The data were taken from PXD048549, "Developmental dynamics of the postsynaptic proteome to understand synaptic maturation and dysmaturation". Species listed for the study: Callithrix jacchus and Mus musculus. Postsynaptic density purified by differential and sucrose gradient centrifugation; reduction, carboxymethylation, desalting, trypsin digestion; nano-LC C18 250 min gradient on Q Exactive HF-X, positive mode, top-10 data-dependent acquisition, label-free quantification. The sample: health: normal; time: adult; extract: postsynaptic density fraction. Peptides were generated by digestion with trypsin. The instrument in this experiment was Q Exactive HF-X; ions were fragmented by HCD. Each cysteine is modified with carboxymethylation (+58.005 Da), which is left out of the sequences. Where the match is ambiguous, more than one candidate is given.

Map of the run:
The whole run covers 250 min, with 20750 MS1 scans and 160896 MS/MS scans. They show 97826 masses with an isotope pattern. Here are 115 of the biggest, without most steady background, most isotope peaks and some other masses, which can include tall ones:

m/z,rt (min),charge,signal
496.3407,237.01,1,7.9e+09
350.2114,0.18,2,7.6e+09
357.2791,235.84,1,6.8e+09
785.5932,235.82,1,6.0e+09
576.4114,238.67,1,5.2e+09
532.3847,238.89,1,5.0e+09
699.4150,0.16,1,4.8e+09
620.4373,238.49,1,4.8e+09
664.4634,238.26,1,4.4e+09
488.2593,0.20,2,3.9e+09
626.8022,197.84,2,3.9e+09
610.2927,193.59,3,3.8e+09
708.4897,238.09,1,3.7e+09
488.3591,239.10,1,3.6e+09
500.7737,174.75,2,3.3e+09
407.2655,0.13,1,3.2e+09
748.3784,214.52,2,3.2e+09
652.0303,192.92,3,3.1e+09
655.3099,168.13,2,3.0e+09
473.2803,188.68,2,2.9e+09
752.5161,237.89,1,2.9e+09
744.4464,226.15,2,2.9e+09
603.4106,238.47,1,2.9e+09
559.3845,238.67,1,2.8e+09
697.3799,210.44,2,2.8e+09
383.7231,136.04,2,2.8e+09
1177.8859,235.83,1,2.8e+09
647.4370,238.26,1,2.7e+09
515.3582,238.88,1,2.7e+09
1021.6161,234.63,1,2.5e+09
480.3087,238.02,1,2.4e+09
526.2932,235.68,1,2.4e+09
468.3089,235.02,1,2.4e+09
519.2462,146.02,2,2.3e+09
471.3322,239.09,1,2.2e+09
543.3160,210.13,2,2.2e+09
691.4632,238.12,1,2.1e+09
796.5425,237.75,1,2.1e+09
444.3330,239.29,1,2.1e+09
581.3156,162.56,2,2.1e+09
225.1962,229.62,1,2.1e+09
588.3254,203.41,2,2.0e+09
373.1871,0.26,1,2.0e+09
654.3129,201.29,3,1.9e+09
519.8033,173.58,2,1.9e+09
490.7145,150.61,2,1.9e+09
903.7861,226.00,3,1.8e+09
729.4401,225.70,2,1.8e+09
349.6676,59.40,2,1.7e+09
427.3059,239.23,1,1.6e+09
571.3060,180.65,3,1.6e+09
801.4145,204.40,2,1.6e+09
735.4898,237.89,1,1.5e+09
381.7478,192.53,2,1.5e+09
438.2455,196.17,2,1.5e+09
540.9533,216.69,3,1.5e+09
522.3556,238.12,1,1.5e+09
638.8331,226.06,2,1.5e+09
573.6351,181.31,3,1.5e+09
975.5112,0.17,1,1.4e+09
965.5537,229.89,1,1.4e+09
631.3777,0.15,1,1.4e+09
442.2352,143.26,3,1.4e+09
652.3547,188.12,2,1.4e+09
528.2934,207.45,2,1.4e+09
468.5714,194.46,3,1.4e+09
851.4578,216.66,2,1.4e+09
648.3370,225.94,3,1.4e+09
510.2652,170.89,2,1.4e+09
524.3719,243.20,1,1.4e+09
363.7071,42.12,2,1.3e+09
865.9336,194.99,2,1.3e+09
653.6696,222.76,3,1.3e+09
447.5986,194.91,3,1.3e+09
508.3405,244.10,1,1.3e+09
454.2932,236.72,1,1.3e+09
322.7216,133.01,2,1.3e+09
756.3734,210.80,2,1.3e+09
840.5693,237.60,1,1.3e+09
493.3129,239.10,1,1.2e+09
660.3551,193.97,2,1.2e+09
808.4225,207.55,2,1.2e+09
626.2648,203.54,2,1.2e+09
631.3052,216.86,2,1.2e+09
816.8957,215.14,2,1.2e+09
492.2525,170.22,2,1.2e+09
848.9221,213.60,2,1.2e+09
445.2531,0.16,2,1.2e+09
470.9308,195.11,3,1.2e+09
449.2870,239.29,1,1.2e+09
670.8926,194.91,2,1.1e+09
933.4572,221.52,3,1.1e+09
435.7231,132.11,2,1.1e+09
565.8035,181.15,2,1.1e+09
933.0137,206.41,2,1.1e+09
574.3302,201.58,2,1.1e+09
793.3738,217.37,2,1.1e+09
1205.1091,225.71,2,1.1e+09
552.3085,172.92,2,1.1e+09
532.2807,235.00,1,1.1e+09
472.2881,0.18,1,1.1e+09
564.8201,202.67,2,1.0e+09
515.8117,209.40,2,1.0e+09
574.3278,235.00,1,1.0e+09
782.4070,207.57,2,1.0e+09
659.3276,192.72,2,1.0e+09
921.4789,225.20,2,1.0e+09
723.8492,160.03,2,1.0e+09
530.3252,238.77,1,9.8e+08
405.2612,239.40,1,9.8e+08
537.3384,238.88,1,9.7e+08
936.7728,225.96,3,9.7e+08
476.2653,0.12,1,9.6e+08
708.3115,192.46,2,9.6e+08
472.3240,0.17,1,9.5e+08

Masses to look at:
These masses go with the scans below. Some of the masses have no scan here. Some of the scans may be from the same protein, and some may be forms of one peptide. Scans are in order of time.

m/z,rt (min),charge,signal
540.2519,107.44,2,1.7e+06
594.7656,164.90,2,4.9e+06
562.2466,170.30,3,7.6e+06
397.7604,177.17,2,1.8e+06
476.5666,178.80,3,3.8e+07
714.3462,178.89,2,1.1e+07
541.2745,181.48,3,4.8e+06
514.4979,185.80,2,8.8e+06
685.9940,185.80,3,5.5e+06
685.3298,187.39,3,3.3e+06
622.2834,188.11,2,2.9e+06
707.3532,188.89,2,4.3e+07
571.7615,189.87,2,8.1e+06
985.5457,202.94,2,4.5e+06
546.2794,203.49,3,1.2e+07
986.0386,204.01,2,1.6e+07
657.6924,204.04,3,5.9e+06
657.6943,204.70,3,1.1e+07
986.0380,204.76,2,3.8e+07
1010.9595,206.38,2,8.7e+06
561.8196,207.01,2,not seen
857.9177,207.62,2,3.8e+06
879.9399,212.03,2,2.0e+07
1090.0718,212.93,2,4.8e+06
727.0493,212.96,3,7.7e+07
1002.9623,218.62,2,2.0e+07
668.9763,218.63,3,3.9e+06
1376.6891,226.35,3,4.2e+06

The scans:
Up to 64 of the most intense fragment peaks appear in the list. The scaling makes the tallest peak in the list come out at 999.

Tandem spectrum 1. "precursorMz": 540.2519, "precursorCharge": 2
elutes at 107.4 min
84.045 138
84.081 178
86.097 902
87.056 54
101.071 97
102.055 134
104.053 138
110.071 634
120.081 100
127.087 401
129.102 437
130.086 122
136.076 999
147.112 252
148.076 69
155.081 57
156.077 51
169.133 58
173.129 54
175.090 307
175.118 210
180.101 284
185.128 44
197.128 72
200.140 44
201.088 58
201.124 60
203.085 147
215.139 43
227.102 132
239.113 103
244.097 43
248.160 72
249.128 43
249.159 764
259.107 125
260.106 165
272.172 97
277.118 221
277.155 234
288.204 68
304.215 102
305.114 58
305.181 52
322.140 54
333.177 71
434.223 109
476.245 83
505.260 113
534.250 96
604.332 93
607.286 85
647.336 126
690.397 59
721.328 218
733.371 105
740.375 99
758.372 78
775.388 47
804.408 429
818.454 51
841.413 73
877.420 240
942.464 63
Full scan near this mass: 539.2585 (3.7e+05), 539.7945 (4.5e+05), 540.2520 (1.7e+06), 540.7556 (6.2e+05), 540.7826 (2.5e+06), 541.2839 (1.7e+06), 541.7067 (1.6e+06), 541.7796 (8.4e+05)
Peak assignments:
175.12,y1
476.25,y4
607.29,y5
721.33,y6
877.42,y8
203.09,b2
260.11,b3
175.09,a2
84.05,immonium E-H2O
87.06,immonium N
102.06,immonium E
104.05,immonium M
Hits:
- AMGVNMETAR | probable, 90%
From: Vacuolar proton pump subunit B (ATP6V1B2, A0A2R8MBE4) (or a close relative)

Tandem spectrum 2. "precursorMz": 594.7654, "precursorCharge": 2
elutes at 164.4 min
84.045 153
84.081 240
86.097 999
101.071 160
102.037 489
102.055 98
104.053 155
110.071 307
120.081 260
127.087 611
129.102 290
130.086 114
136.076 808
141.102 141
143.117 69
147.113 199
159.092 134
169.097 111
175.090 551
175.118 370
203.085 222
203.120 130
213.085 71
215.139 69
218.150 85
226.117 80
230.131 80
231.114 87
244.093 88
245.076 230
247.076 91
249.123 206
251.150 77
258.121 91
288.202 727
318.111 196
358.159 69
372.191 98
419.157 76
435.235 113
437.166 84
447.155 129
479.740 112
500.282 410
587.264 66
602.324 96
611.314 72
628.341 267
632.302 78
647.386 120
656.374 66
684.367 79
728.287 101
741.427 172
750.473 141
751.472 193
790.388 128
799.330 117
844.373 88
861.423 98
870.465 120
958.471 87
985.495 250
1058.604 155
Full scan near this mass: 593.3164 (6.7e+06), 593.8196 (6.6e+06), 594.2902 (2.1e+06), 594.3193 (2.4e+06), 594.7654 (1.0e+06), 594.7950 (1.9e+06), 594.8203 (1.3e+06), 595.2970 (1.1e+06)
Peak assignments:
147.11,y1
437.17,y3
728.29,y5
799.33,y6
129.10,y1-H2O
130.09,y1-NH3
419.16,y3-H2O
372.19,b3-H2O
102.06,a1
249.12,a2
84.05,immonium E-H2O
84.08,immonium K-NH3
86.10,immonium L/I
101.07,immonium Q
120.08,immonium F
136.08,immonium Y
Hits:
- EFLAYQCEK | likely, 65%
- other | unlikely, 35%
From: Vacuolar proton pump subunit B (ATP6V1B2, A0A2R8MBE4) (or a close relative), if the peptide is right

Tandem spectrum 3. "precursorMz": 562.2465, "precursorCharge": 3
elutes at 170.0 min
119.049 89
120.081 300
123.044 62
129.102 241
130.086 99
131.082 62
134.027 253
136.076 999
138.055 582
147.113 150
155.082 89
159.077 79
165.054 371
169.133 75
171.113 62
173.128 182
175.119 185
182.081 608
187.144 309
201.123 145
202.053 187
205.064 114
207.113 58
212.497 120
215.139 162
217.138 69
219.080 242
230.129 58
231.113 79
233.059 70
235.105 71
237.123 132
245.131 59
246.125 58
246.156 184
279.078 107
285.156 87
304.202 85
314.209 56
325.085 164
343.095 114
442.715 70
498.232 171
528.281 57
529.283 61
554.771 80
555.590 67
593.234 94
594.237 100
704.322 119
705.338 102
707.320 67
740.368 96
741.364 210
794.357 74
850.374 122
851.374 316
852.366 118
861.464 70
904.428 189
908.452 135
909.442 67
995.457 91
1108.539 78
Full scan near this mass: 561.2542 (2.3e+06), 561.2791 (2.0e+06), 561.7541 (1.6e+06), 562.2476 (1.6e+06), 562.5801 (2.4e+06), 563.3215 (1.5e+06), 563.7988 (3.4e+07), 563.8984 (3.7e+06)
Peak assignments:
182.08,y1
343.10,y2
995.46,b9
498.23,b9++
1108.54,b10
554.77,b10++
325.09,y2-H2O
850.37,b8-NH3
136.08,immonium Y
Hits:
- KDHADVSNQLYACY | likely, 80%
- other | unlikely, 20%
From: Vacuolar proton pump subunit B (ATP6V1B2, A0A2R8MBE4), if the peptide is right

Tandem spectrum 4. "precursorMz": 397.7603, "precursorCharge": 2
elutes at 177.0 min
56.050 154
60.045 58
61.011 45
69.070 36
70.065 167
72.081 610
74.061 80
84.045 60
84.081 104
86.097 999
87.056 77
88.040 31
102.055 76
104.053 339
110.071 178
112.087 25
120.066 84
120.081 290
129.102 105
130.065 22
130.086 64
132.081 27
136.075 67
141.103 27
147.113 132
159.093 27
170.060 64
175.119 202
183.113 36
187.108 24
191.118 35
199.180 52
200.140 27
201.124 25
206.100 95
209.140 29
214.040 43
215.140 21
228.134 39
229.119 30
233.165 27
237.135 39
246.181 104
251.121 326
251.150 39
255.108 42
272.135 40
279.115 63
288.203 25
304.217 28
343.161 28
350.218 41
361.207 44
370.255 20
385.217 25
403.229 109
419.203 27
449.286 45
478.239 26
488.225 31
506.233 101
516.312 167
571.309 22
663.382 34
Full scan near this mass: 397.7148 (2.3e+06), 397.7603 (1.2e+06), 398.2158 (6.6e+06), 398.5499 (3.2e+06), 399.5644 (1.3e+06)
Peak assignments: nothing assigned
Hits: none found

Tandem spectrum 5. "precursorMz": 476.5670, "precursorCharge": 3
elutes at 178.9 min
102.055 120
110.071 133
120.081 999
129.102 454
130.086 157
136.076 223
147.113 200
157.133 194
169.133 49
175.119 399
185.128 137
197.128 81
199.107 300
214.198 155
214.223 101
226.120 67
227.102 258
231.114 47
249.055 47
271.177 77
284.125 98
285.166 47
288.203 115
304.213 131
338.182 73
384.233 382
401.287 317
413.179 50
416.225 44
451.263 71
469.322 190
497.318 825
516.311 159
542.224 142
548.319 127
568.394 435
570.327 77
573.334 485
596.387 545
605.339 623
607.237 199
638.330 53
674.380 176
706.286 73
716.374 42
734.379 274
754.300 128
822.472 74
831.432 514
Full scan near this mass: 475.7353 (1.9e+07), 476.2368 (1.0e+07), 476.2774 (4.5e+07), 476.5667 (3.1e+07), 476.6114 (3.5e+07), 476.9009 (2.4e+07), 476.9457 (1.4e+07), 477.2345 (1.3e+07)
Peak assignments:
175.12,y1
288.20,y2
401.29,y3
516.31,y4
573.33,y5
674.38,y6
607.24,b5
754.30,b6
271.18,y2-NH3
102.06,immonium E
120.08,immonium F
Hits:
- KTSCEFTGDILR | confident, 99%
From: Vacuolar proton pump subunit B (ATP6V1B2, A0A2R8MBE4)

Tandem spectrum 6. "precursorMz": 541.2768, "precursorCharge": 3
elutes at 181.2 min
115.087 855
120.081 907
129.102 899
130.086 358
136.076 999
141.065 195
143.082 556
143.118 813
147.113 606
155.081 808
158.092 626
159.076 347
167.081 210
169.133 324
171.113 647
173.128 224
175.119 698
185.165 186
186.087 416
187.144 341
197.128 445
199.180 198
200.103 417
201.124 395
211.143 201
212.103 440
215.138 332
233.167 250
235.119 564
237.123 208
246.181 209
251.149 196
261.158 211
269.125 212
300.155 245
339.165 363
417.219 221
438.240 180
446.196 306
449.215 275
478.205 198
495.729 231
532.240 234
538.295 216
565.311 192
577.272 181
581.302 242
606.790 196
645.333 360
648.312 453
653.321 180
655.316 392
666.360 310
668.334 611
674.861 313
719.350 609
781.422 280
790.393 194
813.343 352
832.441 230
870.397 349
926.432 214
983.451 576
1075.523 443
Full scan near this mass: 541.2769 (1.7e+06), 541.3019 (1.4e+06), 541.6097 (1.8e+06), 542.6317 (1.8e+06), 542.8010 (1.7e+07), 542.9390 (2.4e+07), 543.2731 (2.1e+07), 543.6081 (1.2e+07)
Peak assignments:
175.12,y1
449.22,y3
577.27,y4
648.31,y5
719.35,y6
832.44,y7
1075.52,y9
606.79,y10++
655.32,y11++
143.08,b2
200.10,b3
790.39,b8
158.09,y1-NH3
115.09,a2
478.21,int(PHNE)
Hits:
- AAGLPHNEIAAQICR | confident, 99%
From: Vacuolar proton pump subunit B (ATP6V1B2, A0A2R8MBE4) (or a close relative)

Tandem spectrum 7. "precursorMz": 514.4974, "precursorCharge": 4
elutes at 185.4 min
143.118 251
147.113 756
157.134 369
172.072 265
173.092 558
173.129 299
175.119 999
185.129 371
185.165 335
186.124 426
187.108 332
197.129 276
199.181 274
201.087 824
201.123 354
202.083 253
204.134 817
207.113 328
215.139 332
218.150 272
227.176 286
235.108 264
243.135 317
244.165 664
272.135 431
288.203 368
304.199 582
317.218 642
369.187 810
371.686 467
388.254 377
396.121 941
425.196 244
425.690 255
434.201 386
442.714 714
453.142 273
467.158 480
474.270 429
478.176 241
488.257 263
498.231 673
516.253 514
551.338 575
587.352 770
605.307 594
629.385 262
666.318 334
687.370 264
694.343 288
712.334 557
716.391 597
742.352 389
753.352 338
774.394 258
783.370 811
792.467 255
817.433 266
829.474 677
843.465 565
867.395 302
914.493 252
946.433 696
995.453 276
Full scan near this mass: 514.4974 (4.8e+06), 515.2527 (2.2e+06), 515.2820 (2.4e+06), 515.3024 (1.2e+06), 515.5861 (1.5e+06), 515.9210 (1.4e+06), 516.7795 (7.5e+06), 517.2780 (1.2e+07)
Peak assignments:
147.11,y1
204.13,y2
317.22,y3
388.25,y4
712.33,y6
783.37,y7
946.43,y8
666.32,b6
753.35,b7
867.40,b8
434.20,b8++
995.45,b9
498.23,b9++
186.12,y2-H2O
187.11,y2-NH3
425.20,b8-H2O++
425.69,b8-NH3++
396.12,int(YAC)
467.16,int(ACYA)
Hits:
- KDHADVSNQLYACYAIGK isolated at M+1 | confident, 99%
From: Vacuolar proton pump subunit B (ATP6V1B2, A0A2R8MBE4)

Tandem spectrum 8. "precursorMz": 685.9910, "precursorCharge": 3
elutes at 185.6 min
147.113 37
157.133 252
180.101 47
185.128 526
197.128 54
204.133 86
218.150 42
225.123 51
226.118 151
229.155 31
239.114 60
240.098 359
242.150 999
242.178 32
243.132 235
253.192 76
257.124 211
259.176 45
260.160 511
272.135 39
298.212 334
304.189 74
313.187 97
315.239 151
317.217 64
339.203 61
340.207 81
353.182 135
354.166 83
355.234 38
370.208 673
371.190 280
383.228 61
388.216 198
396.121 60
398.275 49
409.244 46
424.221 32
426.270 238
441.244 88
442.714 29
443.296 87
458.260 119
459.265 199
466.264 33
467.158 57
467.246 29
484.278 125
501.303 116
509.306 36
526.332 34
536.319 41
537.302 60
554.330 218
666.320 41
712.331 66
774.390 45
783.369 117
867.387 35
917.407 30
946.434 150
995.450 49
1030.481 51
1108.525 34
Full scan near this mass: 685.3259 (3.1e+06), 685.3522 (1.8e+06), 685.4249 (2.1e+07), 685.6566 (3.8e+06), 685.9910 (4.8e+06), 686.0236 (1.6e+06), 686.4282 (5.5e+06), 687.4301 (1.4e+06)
Peak assignments:
147.11,y1
204.13,y2
317.22,y3
712.33,y6
783.37,y7
946.43,y8
666.32,b6
867.39,b8
995.45,b9
1108.53,b10
226.12,b2-H2O
917.41,b16-NH3++
Hits:
- KDHADVSNQLYACYAIGK isolated at M+2 | probable, 85%
- other | unlikely, 15%
From: Vacuolar proton pump subunit B (ATP6V1B2, A0A2R8MBE4)

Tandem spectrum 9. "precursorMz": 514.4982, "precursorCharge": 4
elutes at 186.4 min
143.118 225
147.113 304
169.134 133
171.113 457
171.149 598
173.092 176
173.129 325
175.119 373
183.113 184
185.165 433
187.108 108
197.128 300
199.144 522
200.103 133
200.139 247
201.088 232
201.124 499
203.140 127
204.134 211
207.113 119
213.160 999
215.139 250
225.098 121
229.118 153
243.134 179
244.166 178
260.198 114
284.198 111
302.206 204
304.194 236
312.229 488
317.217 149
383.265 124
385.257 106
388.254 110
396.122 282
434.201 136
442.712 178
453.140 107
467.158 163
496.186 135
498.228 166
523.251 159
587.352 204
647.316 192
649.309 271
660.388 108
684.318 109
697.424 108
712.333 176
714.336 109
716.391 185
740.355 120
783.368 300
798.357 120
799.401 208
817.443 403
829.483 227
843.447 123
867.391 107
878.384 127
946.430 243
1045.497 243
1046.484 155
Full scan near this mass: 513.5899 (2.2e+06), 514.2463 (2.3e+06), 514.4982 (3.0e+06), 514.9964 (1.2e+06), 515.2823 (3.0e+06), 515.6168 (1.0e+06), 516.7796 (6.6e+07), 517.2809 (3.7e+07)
Peak assignments:
147.11,y1
204.13,y2
317.22,y3
388.25,y4
712.33,y6
783.37,y7
946.43,y8
867.39,b8
434.20,b8++
498.23,b9++
187.11,y2-NH3
Hits:
- KDHADVSNQLYACYAIGK isolated at M+1 | probable, 90%
From: Vacuolar proton pump subunit B (ATP6V1B2, A0A2R8MBE4)

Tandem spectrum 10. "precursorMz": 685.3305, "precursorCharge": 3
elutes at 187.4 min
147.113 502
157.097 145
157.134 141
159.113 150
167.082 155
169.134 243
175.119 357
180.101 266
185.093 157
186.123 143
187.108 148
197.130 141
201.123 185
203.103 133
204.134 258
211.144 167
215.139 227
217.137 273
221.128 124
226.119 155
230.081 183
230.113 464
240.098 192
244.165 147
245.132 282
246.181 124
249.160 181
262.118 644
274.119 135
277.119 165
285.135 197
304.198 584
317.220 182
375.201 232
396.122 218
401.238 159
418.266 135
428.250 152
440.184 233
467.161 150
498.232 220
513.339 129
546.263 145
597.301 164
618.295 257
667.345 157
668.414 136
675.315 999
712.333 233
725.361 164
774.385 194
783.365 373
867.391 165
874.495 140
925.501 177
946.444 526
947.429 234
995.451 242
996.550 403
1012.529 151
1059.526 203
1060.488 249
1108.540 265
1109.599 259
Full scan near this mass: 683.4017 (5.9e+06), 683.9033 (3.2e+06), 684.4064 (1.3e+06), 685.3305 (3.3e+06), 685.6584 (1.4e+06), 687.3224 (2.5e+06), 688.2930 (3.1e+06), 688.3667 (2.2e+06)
Peak assignments:
147.11,y1
204.13,y2
317.22,y3
159.11,y3++
712.33,y6
783.37,y7
946.44,y8
1059.53,y9
867.39,b8
995.45,b9
498.23,b9++
1108.54,b10
186.12,y2-H2O
187.11,y2-NH3
226.12,b2-H2O
546.26,b10-NH3++
396.12,int(YAC)
467.16,int(ACYA)
Hits:
- KDHADVSNQLYACYAIGK | probable, 90%
From: Vacuolar proton pump subunit B (ATP6V1B2, A0A2R8MBE4)

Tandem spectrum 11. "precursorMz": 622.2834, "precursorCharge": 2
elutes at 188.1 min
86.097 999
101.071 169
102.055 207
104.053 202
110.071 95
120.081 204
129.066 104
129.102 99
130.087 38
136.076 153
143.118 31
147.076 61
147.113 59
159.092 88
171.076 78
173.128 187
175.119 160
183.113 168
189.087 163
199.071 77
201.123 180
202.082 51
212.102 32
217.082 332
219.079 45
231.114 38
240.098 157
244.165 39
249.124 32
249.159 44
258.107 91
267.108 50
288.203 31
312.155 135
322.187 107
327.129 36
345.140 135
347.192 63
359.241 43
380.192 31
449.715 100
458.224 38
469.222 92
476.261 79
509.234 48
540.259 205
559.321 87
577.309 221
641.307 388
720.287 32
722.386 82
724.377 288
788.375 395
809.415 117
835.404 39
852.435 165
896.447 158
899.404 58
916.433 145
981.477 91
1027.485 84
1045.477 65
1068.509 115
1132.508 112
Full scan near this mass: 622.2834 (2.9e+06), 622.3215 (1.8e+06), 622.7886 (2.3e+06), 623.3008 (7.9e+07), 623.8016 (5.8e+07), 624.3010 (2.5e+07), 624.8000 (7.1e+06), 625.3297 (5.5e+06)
Peak assignments:
175.12,y1
288.20,y2
359.24,y3
559.32,y5
722.39,y6
809.42,y7
896.45,y8
1027.49,y9
217.08,b2
199.07,b2-H2O
189.09,a2
86.10,immonium L/I
102.06,immonium E
104.05,immonium M
136.08,immonium Y
Hits:
- TDMSSYAEALR | confident, 99%
From: Vacuolar proton pump subunit B (ATP6V1B2, A0A2R8MBE4) (or a close relative)

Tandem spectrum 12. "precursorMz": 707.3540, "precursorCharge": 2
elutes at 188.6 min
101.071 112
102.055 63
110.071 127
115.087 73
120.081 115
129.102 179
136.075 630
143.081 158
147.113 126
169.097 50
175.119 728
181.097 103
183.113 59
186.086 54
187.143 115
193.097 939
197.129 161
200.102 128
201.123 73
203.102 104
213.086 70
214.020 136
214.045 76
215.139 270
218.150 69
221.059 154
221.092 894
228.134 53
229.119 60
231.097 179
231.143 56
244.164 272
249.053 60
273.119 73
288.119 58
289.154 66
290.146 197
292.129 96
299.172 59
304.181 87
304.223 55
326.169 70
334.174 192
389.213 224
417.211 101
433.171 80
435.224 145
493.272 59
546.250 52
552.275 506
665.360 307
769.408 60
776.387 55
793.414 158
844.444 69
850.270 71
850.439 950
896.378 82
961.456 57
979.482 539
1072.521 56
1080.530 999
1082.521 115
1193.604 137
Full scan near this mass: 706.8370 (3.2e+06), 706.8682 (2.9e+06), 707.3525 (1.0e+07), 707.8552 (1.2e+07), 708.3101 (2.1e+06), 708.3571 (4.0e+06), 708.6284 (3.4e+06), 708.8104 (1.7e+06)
Peak assignments:
175.12,y1
290.15,y2
389.21,y3
552.28,y4
665.36,y5
793.41,y6
850.44,y7
979.48,y8
1080.53,y9
1193.60,y10
221.09,b2
334.17,b3
435.22,b4
273.12,y2-NH3
776.39,y6-NH3
417.21,b4-H2O
546.25,b5-H2O
193.10,a2
186.09,int(GQ)
187.14,int(IT-CO)
197.13,int(IT-H2O)
203.10,int(TE-CO)
213.09,int(TE-H2O)
215.14,int(IT)
231.10,int(TE)
288.12,int(TEG)
299.17,int(GQI)
101.07,immonium Q
102.06,immonium E
136.08,immonium Y
Hits:
- GYITEGQIYVDR | confident, 99%
From: Vacuolar proton pump subunit B (ATP6V1B2, A0A2R8MBE4)

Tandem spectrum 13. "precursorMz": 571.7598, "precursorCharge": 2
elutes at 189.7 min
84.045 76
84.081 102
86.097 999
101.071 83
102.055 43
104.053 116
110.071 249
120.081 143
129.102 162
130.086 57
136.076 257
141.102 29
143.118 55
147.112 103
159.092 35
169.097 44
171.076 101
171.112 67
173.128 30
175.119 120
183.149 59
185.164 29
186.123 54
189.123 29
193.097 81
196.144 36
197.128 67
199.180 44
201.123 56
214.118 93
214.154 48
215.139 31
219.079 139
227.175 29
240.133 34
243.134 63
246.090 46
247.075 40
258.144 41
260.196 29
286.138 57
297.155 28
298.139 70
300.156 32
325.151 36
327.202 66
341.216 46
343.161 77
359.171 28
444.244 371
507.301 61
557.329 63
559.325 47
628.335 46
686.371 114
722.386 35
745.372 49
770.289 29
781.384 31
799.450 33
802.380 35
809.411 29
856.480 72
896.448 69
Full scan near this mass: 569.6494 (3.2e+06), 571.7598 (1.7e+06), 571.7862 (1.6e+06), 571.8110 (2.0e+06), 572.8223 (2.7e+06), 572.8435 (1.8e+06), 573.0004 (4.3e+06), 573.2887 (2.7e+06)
Relative to scan 11, the neutral mass is about 101.05 Da lighter. Recurring here: that scan's y1, y5, y6, y7 and y8.
Peak assignments:
175.12,y1
559.33,y5
722.39,y6
809.41,y7
896.45,y8
247.08,b2
219.08,a2
84.05,immonium E-H2O
86.10,immonium L/I
102.06,immonium E
104.05,immonium M
136.08,immonium Y
Hits:
- DMSSYAEALR | possible, 55%
- other | possible, 45%
From: Vacuolar proton pump subunit B (ATP6V1B2, A0A2R8MBE4) (or a close relative), if the peptide is right

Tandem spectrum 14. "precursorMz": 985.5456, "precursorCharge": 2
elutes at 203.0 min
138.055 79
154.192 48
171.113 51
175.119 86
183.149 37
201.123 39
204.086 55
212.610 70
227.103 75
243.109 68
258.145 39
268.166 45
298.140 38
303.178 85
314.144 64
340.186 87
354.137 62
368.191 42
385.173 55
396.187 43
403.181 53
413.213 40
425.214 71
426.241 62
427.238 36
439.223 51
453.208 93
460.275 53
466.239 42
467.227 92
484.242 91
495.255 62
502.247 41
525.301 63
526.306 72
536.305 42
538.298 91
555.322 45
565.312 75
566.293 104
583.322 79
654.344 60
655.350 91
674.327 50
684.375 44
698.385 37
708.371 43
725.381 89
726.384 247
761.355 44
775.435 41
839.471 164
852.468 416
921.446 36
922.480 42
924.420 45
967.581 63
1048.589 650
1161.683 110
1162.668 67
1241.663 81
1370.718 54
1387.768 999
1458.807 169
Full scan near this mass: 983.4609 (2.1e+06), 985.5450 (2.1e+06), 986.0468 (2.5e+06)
Peak assignments:
175.12,y1
303.18,y3
684.38,y8
852.47,y10
1048.59,y12
1161.68,y13
1387.77,y15
1458.81,y16
171.11,b2
583.32,b7
495.26,b6-NH3
565.31,b7-H2O
566.29,b7-NH3
555.32,a7
227.10,int(PE)
243.11,int(NGA)
268.17,int(VPA)
298.14,int(APE)
314.14,int(NGAA)
340.19,int(PEL)
536.31,int(PELPV)
Hits:
- GIVNGAAPELPVPAGGPAVGAR | probable, 90%
From: Vacuolar proton pump subunit B (ATP6V1B2, A0A2R8MBE4)

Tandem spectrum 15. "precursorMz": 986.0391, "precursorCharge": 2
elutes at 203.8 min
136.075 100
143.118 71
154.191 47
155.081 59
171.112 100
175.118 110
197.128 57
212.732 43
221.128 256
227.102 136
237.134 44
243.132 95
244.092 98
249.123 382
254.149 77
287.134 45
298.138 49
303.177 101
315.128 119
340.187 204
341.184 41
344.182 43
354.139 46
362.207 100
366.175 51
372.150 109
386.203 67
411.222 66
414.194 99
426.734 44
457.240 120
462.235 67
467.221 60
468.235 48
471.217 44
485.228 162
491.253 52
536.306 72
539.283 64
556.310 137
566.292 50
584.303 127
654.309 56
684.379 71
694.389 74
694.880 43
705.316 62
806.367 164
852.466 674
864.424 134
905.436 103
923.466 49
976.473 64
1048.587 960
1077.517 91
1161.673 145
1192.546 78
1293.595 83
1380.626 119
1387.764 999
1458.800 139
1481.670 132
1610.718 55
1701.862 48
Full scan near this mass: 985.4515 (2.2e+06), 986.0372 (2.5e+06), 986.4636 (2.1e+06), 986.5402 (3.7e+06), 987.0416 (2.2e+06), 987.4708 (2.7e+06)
Relative to scan 14, this peptide measures about 0.99 Da heavier. The peaks in common include scan 14's y1, y3, y8, y10, y12, y13, y15 and y16. Moved by the same mass: that scan's b7 to 584.30.
Peak assignments:
175.12,y1
303.18,y3
684.38,y8
852.47,y10
1048.59,y12
1161.67,y13
1387.76,y15
694.39,y15++
1458.80,y16
171.11,b2
584.30,b7
566.29,b7-H2O
143.12,a2
556.31,a7
155.08,int(GP)
197.13,int(PV)
227.10,int(PE)
243.13,int(EL)
244.09,int(N[Deamidated]GA)
298.14,int(APE)
315.13,int(N[Deamidated]GAA)
340.19,int(PEL)
411.22,int(APEL)
536.31,int(PELPV)
Hits:
- GIVN[Deamidated]GAAPELPVPAGGPAVGAR | probable, 85%
- other | unlikely, 15%
From: Vacuolar proton pump subunit B (ATP6V1B2, A0A2R8MBE4)

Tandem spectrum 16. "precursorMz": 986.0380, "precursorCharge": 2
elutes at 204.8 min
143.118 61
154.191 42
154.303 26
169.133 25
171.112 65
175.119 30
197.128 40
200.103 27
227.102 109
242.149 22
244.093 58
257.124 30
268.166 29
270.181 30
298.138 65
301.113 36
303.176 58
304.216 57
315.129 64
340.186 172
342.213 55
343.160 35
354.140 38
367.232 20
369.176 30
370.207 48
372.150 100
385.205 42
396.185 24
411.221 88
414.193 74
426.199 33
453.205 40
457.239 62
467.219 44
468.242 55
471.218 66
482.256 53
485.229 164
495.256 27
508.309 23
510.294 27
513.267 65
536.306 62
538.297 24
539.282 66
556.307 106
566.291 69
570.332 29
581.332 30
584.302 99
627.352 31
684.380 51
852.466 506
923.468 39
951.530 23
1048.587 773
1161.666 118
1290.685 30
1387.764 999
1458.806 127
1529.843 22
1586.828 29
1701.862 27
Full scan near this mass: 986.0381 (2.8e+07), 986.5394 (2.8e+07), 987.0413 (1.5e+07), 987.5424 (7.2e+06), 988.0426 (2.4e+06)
The same precursor as scan 15. Recurring here: scan 15's y1, y3, y8, y10, y12, y13, y15 and y16.
Peak assignments:
175.12,y1
303.18,y3
570.33,y6
627.35,y7
684.38,y8
852.47,y10
951.53,y11
1048.59,y12
1161.67,y13
581.33,y13++
1387.76,y15
1458.81,y16
1529.84,y17
1701.86,y19
171.11,b2
270.18,b3
385.21,b4
513.27,b6
584.30,b7
923.47,b10
495.26,b6-H2O
566.29,b7-H2O
143.12,a2
556.31,a7
169.13,int(PV-CO)
197.13,int(PV)
200.10,int(GAA)
227.10,int(PE)
244.09,int(N[Deamidated]GA)
268.17,int(VPA)
298.14,int(APE)
315.13,int(N[Deamidated]GAA)
340.19,int(PEL)
343.16,int(VN[Deamidated]GA)
369.18,int(AAPE)
411.22,int(APEL)
536.31,int(PELPV)
Hits:
- GIVN[Deamidated]GAAPELPVPAGGPAVGAR | confident, 99%
From: Vacuolar proton pump subunit B (ATP6V1B2, A0A2R8MBE4)

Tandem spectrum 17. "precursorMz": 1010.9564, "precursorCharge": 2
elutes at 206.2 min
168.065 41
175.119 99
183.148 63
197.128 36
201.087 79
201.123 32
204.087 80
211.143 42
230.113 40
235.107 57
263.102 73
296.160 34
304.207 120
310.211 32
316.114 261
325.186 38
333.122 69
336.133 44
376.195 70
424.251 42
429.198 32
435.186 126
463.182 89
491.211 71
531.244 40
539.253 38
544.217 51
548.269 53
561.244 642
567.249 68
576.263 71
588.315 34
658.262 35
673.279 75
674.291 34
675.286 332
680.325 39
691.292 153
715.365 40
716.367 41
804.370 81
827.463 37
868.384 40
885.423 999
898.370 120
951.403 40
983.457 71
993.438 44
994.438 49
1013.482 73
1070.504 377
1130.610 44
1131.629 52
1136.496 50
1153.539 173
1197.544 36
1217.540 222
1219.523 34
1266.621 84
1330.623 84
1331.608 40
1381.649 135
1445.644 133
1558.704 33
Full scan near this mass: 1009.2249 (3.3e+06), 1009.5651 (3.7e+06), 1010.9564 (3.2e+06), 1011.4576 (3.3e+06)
Peak assignments:
175.12,y1
336.13,y2
561.24,y4
675.29,y5
885.42,y7
1013.48,y8
1070.50,y9
1217.54,y10
1330.62,y11
1445.64,y12
201.09,b2
316.11,b3
463.18,b4
576.26,b5
691.29,b6
804.37,b7
951.40,b8
1136.50,b10
544.22,y4-NH3
658.26,y5-NH3
1153.54,y10-CH4SO
1266.62,y11-CH4SO
1381.65,y12-CH4SO
673.28,b6-H2O
435.19,a4
548.27,a5
183.15,int(PI-CO)
211.14,int(PI)
235.11,int(DF-CO)
263.10,int(DF)
325.19,int(PIN)
333.12,int(M[Oxidation]GQ)
491.21,int(DFLD)
Hits:
- AEDFLDIM[Oxidation]GQPINPQCR | confident, 99%
From: Vacuolar proton pump subunit B (ATP6V1B2, A0A2R8MBE4)

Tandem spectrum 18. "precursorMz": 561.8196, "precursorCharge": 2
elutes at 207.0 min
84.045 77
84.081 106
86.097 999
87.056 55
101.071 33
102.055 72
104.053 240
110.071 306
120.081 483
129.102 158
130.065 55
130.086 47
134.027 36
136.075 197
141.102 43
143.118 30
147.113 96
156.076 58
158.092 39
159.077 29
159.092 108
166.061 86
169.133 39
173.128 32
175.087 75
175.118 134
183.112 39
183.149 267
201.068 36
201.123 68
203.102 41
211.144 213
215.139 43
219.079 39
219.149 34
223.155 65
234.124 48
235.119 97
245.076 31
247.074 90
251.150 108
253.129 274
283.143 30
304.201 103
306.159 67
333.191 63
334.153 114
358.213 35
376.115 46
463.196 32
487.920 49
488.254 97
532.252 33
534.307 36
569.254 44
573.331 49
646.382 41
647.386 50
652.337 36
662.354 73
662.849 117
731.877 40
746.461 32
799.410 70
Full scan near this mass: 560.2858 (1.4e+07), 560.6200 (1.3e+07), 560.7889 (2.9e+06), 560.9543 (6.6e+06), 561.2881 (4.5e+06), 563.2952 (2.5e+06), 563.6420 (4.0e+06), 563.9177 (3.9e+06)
Peak assignments:
156.08,y1
253.13,y2
652.34,y7
799.41,y8
211.14,b2
235.12,y2-H2O
183.15,a2
159.08,int(SA)
358.21,int(PIF)
86.10,immonium L/I
110.07,immonium H
120.08,immonium F
Hits:
- IPIFSAAGLPH | possible, 60%
- other | possible, 40%
From: Vacuolar proton pump subunit B (ATP6V1B2, A0A2R8MBE4) (or a close relative), if the peptide is right

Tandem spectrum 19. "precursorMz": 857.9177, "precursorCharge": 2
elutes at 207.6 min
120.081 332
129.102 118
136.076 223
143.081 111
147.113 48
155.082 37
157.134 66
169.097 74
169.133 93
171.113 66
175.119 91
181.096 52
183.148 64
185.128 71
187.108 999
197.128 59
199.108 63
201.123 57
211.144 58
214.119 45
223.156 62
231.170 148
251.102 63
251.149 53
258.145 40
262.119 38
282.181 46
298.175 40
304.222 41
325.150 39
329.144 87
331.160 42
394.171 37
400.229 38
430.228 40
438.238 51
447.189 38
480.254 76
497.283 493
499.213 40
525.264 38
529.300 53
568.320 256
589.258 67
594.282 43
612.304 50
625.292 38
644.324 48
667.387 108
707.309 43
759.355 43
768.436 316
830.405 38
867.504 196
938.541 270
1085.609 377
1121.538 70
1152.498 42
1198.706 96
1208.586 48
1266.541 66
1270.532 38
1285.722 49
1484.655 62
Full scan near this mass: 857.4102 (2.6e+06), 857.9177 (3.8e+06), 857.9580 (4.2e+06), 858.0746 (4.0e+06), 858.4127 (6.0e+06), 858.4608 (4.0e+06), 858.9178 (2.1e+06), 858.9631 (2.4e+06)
Peak assignments:
231.17,y2
331.16,b3
430.23,b4
529.30,b5
644.32,b6
1152.50,b10
1266.54,b11
707.31,b12++
1484.66,b13
199.11,b2-NH3
120.08,immonium F
136.08,immonium Y
Hits:
- SKDVVDYSEENFAIV | probable, 90%
From: Vacuolar proton pump subunit B (ATP6V1B2, A0A2R8MBE4)

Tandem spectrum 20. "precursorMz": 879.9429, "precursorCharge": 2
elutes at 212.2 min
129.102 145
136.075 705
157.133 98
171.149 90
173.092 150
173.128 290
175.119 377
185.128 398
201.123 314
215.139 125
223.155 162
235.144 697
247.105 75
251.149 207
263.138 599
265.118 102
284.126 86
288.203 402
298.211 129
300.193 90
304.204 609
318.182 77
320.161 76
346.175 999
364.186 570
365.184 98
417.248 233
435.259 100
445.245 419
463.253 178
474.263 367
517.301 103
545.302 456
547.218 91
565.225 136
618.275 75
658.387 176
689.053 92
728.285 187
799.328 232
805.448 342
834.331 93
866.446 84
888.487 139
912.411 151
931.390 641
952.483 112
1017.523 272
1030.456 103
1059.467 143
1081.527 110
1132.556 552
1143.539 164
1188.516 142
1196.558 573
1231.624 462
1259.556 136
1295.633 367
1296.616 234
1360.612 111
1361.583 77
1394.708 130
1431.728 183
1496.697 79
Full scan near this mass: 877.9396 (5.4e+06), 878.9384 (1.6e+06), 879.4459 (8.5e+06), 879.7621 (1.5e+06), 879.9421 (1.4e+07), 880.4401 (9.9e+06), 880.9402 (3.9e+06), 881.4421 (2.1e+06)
Peak assignments:
565.23,y4
728.29,y5
799.33,y6
912.41,y7
1059.47,y8
1188.52,y9
1259.56,y10
1360.61,y11
185.13,b2
298.21,b3
129.10,y1-H2O
547.22,y4-H2O
157.13,a2
136.08,immonium Y
Hits:
- LALTTAEFLAYQCEK | probable, 90%
From: Vacuolar proton pump subunit B (ATP6V1B2, A0A2R8MBE4) (or a close relative)
Apparently also in the isolation window: VYTVVDEM[Oxidation]FLAGEIR/2 at m/z 879.44, with y1 175.12, b2 263.14, y2 288.20, b3 364.19, b4 463.25, y4 474.26, y5 545.30, y6 658.39, y7 805.45, y8 952.48, y9 1081.53, y10 1196.56

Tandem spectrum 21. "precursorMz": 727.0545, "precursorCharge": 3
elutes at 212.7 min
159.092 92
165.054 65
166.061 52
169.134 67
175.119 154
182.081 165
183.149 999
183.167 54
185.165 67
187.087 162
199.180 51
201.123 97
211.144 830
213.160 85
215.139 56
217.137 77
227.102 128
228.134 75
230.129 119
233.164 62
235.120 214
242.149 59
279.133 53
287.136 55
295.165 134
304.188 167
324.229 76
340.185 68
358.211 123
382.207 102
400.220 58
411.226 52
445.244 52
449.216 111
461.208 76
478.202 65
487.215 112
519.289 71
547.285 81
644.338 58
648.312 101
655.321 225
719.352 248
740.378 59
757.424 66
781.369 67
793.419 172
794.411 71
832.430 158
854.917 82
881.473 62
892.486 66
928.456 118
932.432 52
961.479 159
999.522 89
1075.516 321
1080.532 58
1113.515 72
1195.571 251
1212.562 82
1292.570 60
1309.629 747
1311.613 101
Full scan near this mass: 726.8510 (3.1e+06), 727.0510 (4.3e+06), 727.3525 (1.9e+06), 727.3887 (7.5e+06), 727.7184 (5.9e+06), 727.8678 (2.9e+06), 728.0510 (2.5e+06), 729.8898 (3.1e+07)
Against scan 6, the neutral mass is about 557.33 Da heavier. The peaks in common include that scan's y1, y3, y5, y6, y7, y9 and y11++. Moved by the same mass: that scan's b3 to 757.42 (b8 here).
Peak assignments:
175.12,y1
449.22,y3
648.31,y5
719.35,y6
832.43,y7
961.48,y8
1075.52,y9
1212.56,y10
1309.63,y11
655.32,y11++
740.38,y13++
854.92,y16++
928.46,y17++
211.14,b2
324.23,b3
757.42,b8
1195.57,y10-NH3
793.42,b16-NH3++
183.15,a2
235.12,int(PH)
242.15,int(QI)
287.14,int(SAAG)
358.21,int(PIF)
445.24,int(PIFS)
478.20,int(PHNE)
Hits:
- IPIFSAAGLPHNEIAAQICR | probable, 90%
From: Vacuolar proton pump subunit B (ATP6V1B2, A0A2R8MBE4) (or a close relative)

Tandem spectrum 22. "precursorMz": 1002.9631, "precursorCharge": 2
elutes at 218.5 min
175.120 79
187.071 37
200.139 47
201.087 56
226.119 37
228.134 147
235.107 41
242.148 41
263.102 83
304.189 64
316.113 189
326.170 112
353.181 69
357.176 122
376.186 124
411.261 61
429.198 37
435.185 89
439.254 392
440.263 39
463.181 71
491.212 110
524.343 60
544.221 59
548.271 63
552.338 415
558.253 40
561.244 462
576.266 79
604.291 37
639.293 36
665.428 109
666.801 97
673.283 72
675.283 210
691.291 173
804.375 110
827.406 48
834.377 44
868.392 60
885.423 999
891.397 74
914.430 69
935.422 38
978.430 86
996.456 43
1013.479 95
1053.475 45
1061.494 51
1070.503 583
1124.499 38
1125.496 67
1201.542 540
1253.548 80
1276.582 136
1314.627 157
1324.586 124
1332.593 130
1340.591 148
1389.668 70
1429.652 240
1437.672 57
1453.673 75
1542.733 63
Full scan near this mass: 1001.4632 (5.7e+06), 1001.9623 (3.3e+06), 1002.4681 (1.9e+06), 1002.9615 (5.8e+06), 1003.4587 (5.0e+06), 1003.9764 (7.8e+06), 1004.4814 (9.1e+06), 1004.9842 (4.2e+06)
Against scan 17, this peptide measures about 15.99 Da lighter. Shared peaks include that scan's b6, b7, y1, y4, y5, y7, y8 and y9. Shifted by that mass: scan 17's b8 to 935.42, y10 to 1201.54, y11 to 1314.63, y12 to 1429.65.
Peak assignments:
175.12,y1
561.24,y4
675.28,y5
885.42,y7
1013.48,y8
1070.50,y9
1201.54,y10
1314.63,y11
1429.65,y12
1542.73,y13
201.09,b2
316.11,b3
463.18,b4
576.27,b5
691.29,b6
804.38,b7
935.42,b8
544.22,y4-NH3
868.39,y7-NH3
996.46,y8-NH3
1053.48,y9-NH3
558.25,b5-H2O
673.28,b6-H2O
435.19,a4
548.27,a5
200.14,int(IN-CO)
226.12,int(QP)
228.13,int(IN)
235.11,int(DF-CO)
263.10,int(DF)
376.19,int(DFL)
491.21,int(DFLD)
Hits:
- AEDFLDIMGQPINPQCR | confident, 99%
From: Vacuolar proton pump subunit B (ATP6V1B2, A0A2R8MBE4)

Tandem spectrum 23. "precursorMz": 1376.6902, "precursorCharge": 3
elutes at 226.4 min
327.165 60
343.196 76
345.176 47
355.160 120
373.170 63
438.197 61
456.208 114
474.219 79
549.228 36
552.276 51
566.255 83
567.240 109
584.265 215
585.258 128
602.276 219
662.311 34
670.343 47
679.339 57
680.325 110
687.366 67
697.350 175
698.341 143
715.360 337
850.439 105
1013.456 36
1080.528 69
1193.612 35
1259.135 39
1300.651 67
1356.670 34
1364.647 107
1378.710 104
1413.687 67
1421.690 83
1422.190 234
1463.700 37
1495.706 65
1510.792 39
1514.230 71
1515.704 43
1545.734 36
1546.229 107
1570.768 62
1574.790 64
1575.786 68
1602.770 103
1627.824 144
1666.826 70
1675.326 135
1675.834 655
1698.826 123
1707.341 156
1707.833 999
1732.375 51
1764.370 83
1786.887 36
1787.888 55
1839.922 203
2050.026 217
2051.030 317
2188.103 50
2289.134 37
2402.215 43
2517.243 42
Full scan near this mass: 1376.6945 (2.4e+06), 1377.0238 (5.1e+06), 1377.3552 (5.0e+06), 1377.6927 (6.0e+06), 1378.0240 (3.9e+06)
Compared with scan 12, this peptide measures about 2714.36 Da heavier. Recurring here: scan 12's y4, y7, y9 and y10.
Peak assignments:
552.28,y4
850.44,y7
1080.53,y9
1193.61,y10
1356.67,y11
1413.69,y12
1627.82,y14
2050.03,y18
1421.69,y25++
1545.73,y27++
1707.34,y30++
373.17,b4
474.22,b5
602.28,b6
715.36,b7
2289.13,b21
1364.65,y24-NH3++
1698.83,y30-NH3++
355.16,b4-H2O
456.21,b5-H2O
584.27,b6-H2O
697.35,b7-H2O
345.18,a4
687.37,a7
343.20,int(ITQ)
1422.19,y25++ isotope
1546.23,y27++ isotope
2051.03,y18 isotope
Hits:
- N[Deamidated]GSITQIPILTM[Oxidation]PNDDITHPIPDLTGYITEGQIYVDR | probable, 90%
From: Vacuolar proton pump subunit B (ATP6V1B2, A0A2R8MBE4)

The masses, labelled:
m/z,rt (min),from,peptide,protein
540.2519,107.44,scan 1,AMGVNMETAR,ATP6V1B2 (or a close relative)
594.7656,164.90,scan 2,EFLAYQCEK (uncertain),"ATP6V1B2 (or a close relative), if the peptide is right"
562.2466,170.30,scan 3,KDHADVSNQLYACY (uncertain),"ATP6V1B2, if the peptide is right"
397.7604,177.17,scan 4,unlabelled,-
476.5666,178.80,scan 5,KTSCEFTGDILR,ATP6V1B2
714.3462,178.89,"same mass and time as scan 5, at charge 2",KTSCEFTGDILR,ATP6V1B2
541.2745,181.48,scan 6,AAGLPHNEIAAQICR,ATP6V1B2 (or a close relative)
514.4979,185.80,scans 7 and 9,KDHADVSNQLYACYAIGK isolated at M+1,ATP6V1B2
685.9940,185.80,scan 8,KDHADVSNQLYACYAIGK isolated at M+2,ATP6V1B2
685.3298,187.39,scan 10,KDHADVSNQLYACYAIGK,ATP6V1B2
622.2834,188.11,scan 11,TDMSSYAEALR,ATP6V1B2 (or a close relative)
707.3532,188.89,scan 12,GYITEGQIYVDR,ATP6V1B2
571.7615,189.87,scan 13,DMSSYAEALR (uncertain),"ATP6V1B2 (or a close relative), if the peptide is right"
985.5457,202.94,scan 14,GIVNGAAPELPVPAGGPAVGAR,ATP6V1B2
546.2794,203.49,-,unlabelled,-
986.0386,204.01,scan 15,GIVN[Deamidated]GAAPELPVPAGGPAVGAR,ATP6V1B2
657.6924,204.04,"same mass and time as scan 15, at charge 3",GIVN[Deamidated]GAAPELPVPAGGPAVGAR,ATP6V1B2
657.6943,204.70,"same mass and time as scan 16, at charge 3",GIVN[Deamidated]GAAPELPVPAGGPAVGAR,ATP6V1B2
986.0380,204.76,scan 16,GIVN[Deamidated]GAAPELPVPAGGPAVGAR,ATP6V1B2
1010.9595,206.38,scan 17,AEDFLDIM[Oxidation]GQPINPQCR,ATP6V1B2
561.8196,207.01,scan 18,IPIFSAAGLPH (uncertain),"ATP6V1B2 (or a close relative), if the peptide is right"
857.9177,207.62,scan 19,SKDVVDYSEENFAIV,ATP6V1B2
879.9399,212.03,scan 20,LALTTAEFLAYQCEK,ATP6V1B2 (or a close relative)
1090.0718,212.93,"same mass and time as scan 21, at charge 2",IPIFSAAGLPHNEIAAQICR,ATP6V1B2 (or a close relative)
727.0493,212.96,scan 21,IPIFSAAGLPHNEIAAQICR,ATP6V1B2 (or a close relative)
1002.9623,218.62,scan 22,AEDFLDIMGQPINPQCR,ATP6V1B2
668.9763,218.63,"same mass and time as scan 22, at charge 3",AEDFLDIMGQPINPQCR,ATP6V1B2
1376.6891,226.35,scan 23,N[Deamidated]GSITQIPILTM[Oxidation]PNDDITHPIPDLTGYITEGQIYVDR,ATP6V1B2

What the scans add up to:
- Scans 1, 5, 6, 7, 8, 9, 10, 11, 12, 14, 15, 16, 17, 19, 20, 21, 22 and 23: 12 peptides of Vacuolar proton pump subunit B (ATP6V1B2, A0A2R8MBE4). These scans cover residues 37-58, 138-149, 176-192, 218-237, 245-259, 262-271, 306-320, 327-337, 374-410 and 442-459 of its 540 residues. 5 of the peptides could also come from a close relative. Scans 2, 3, 13 and 18 may belong here too.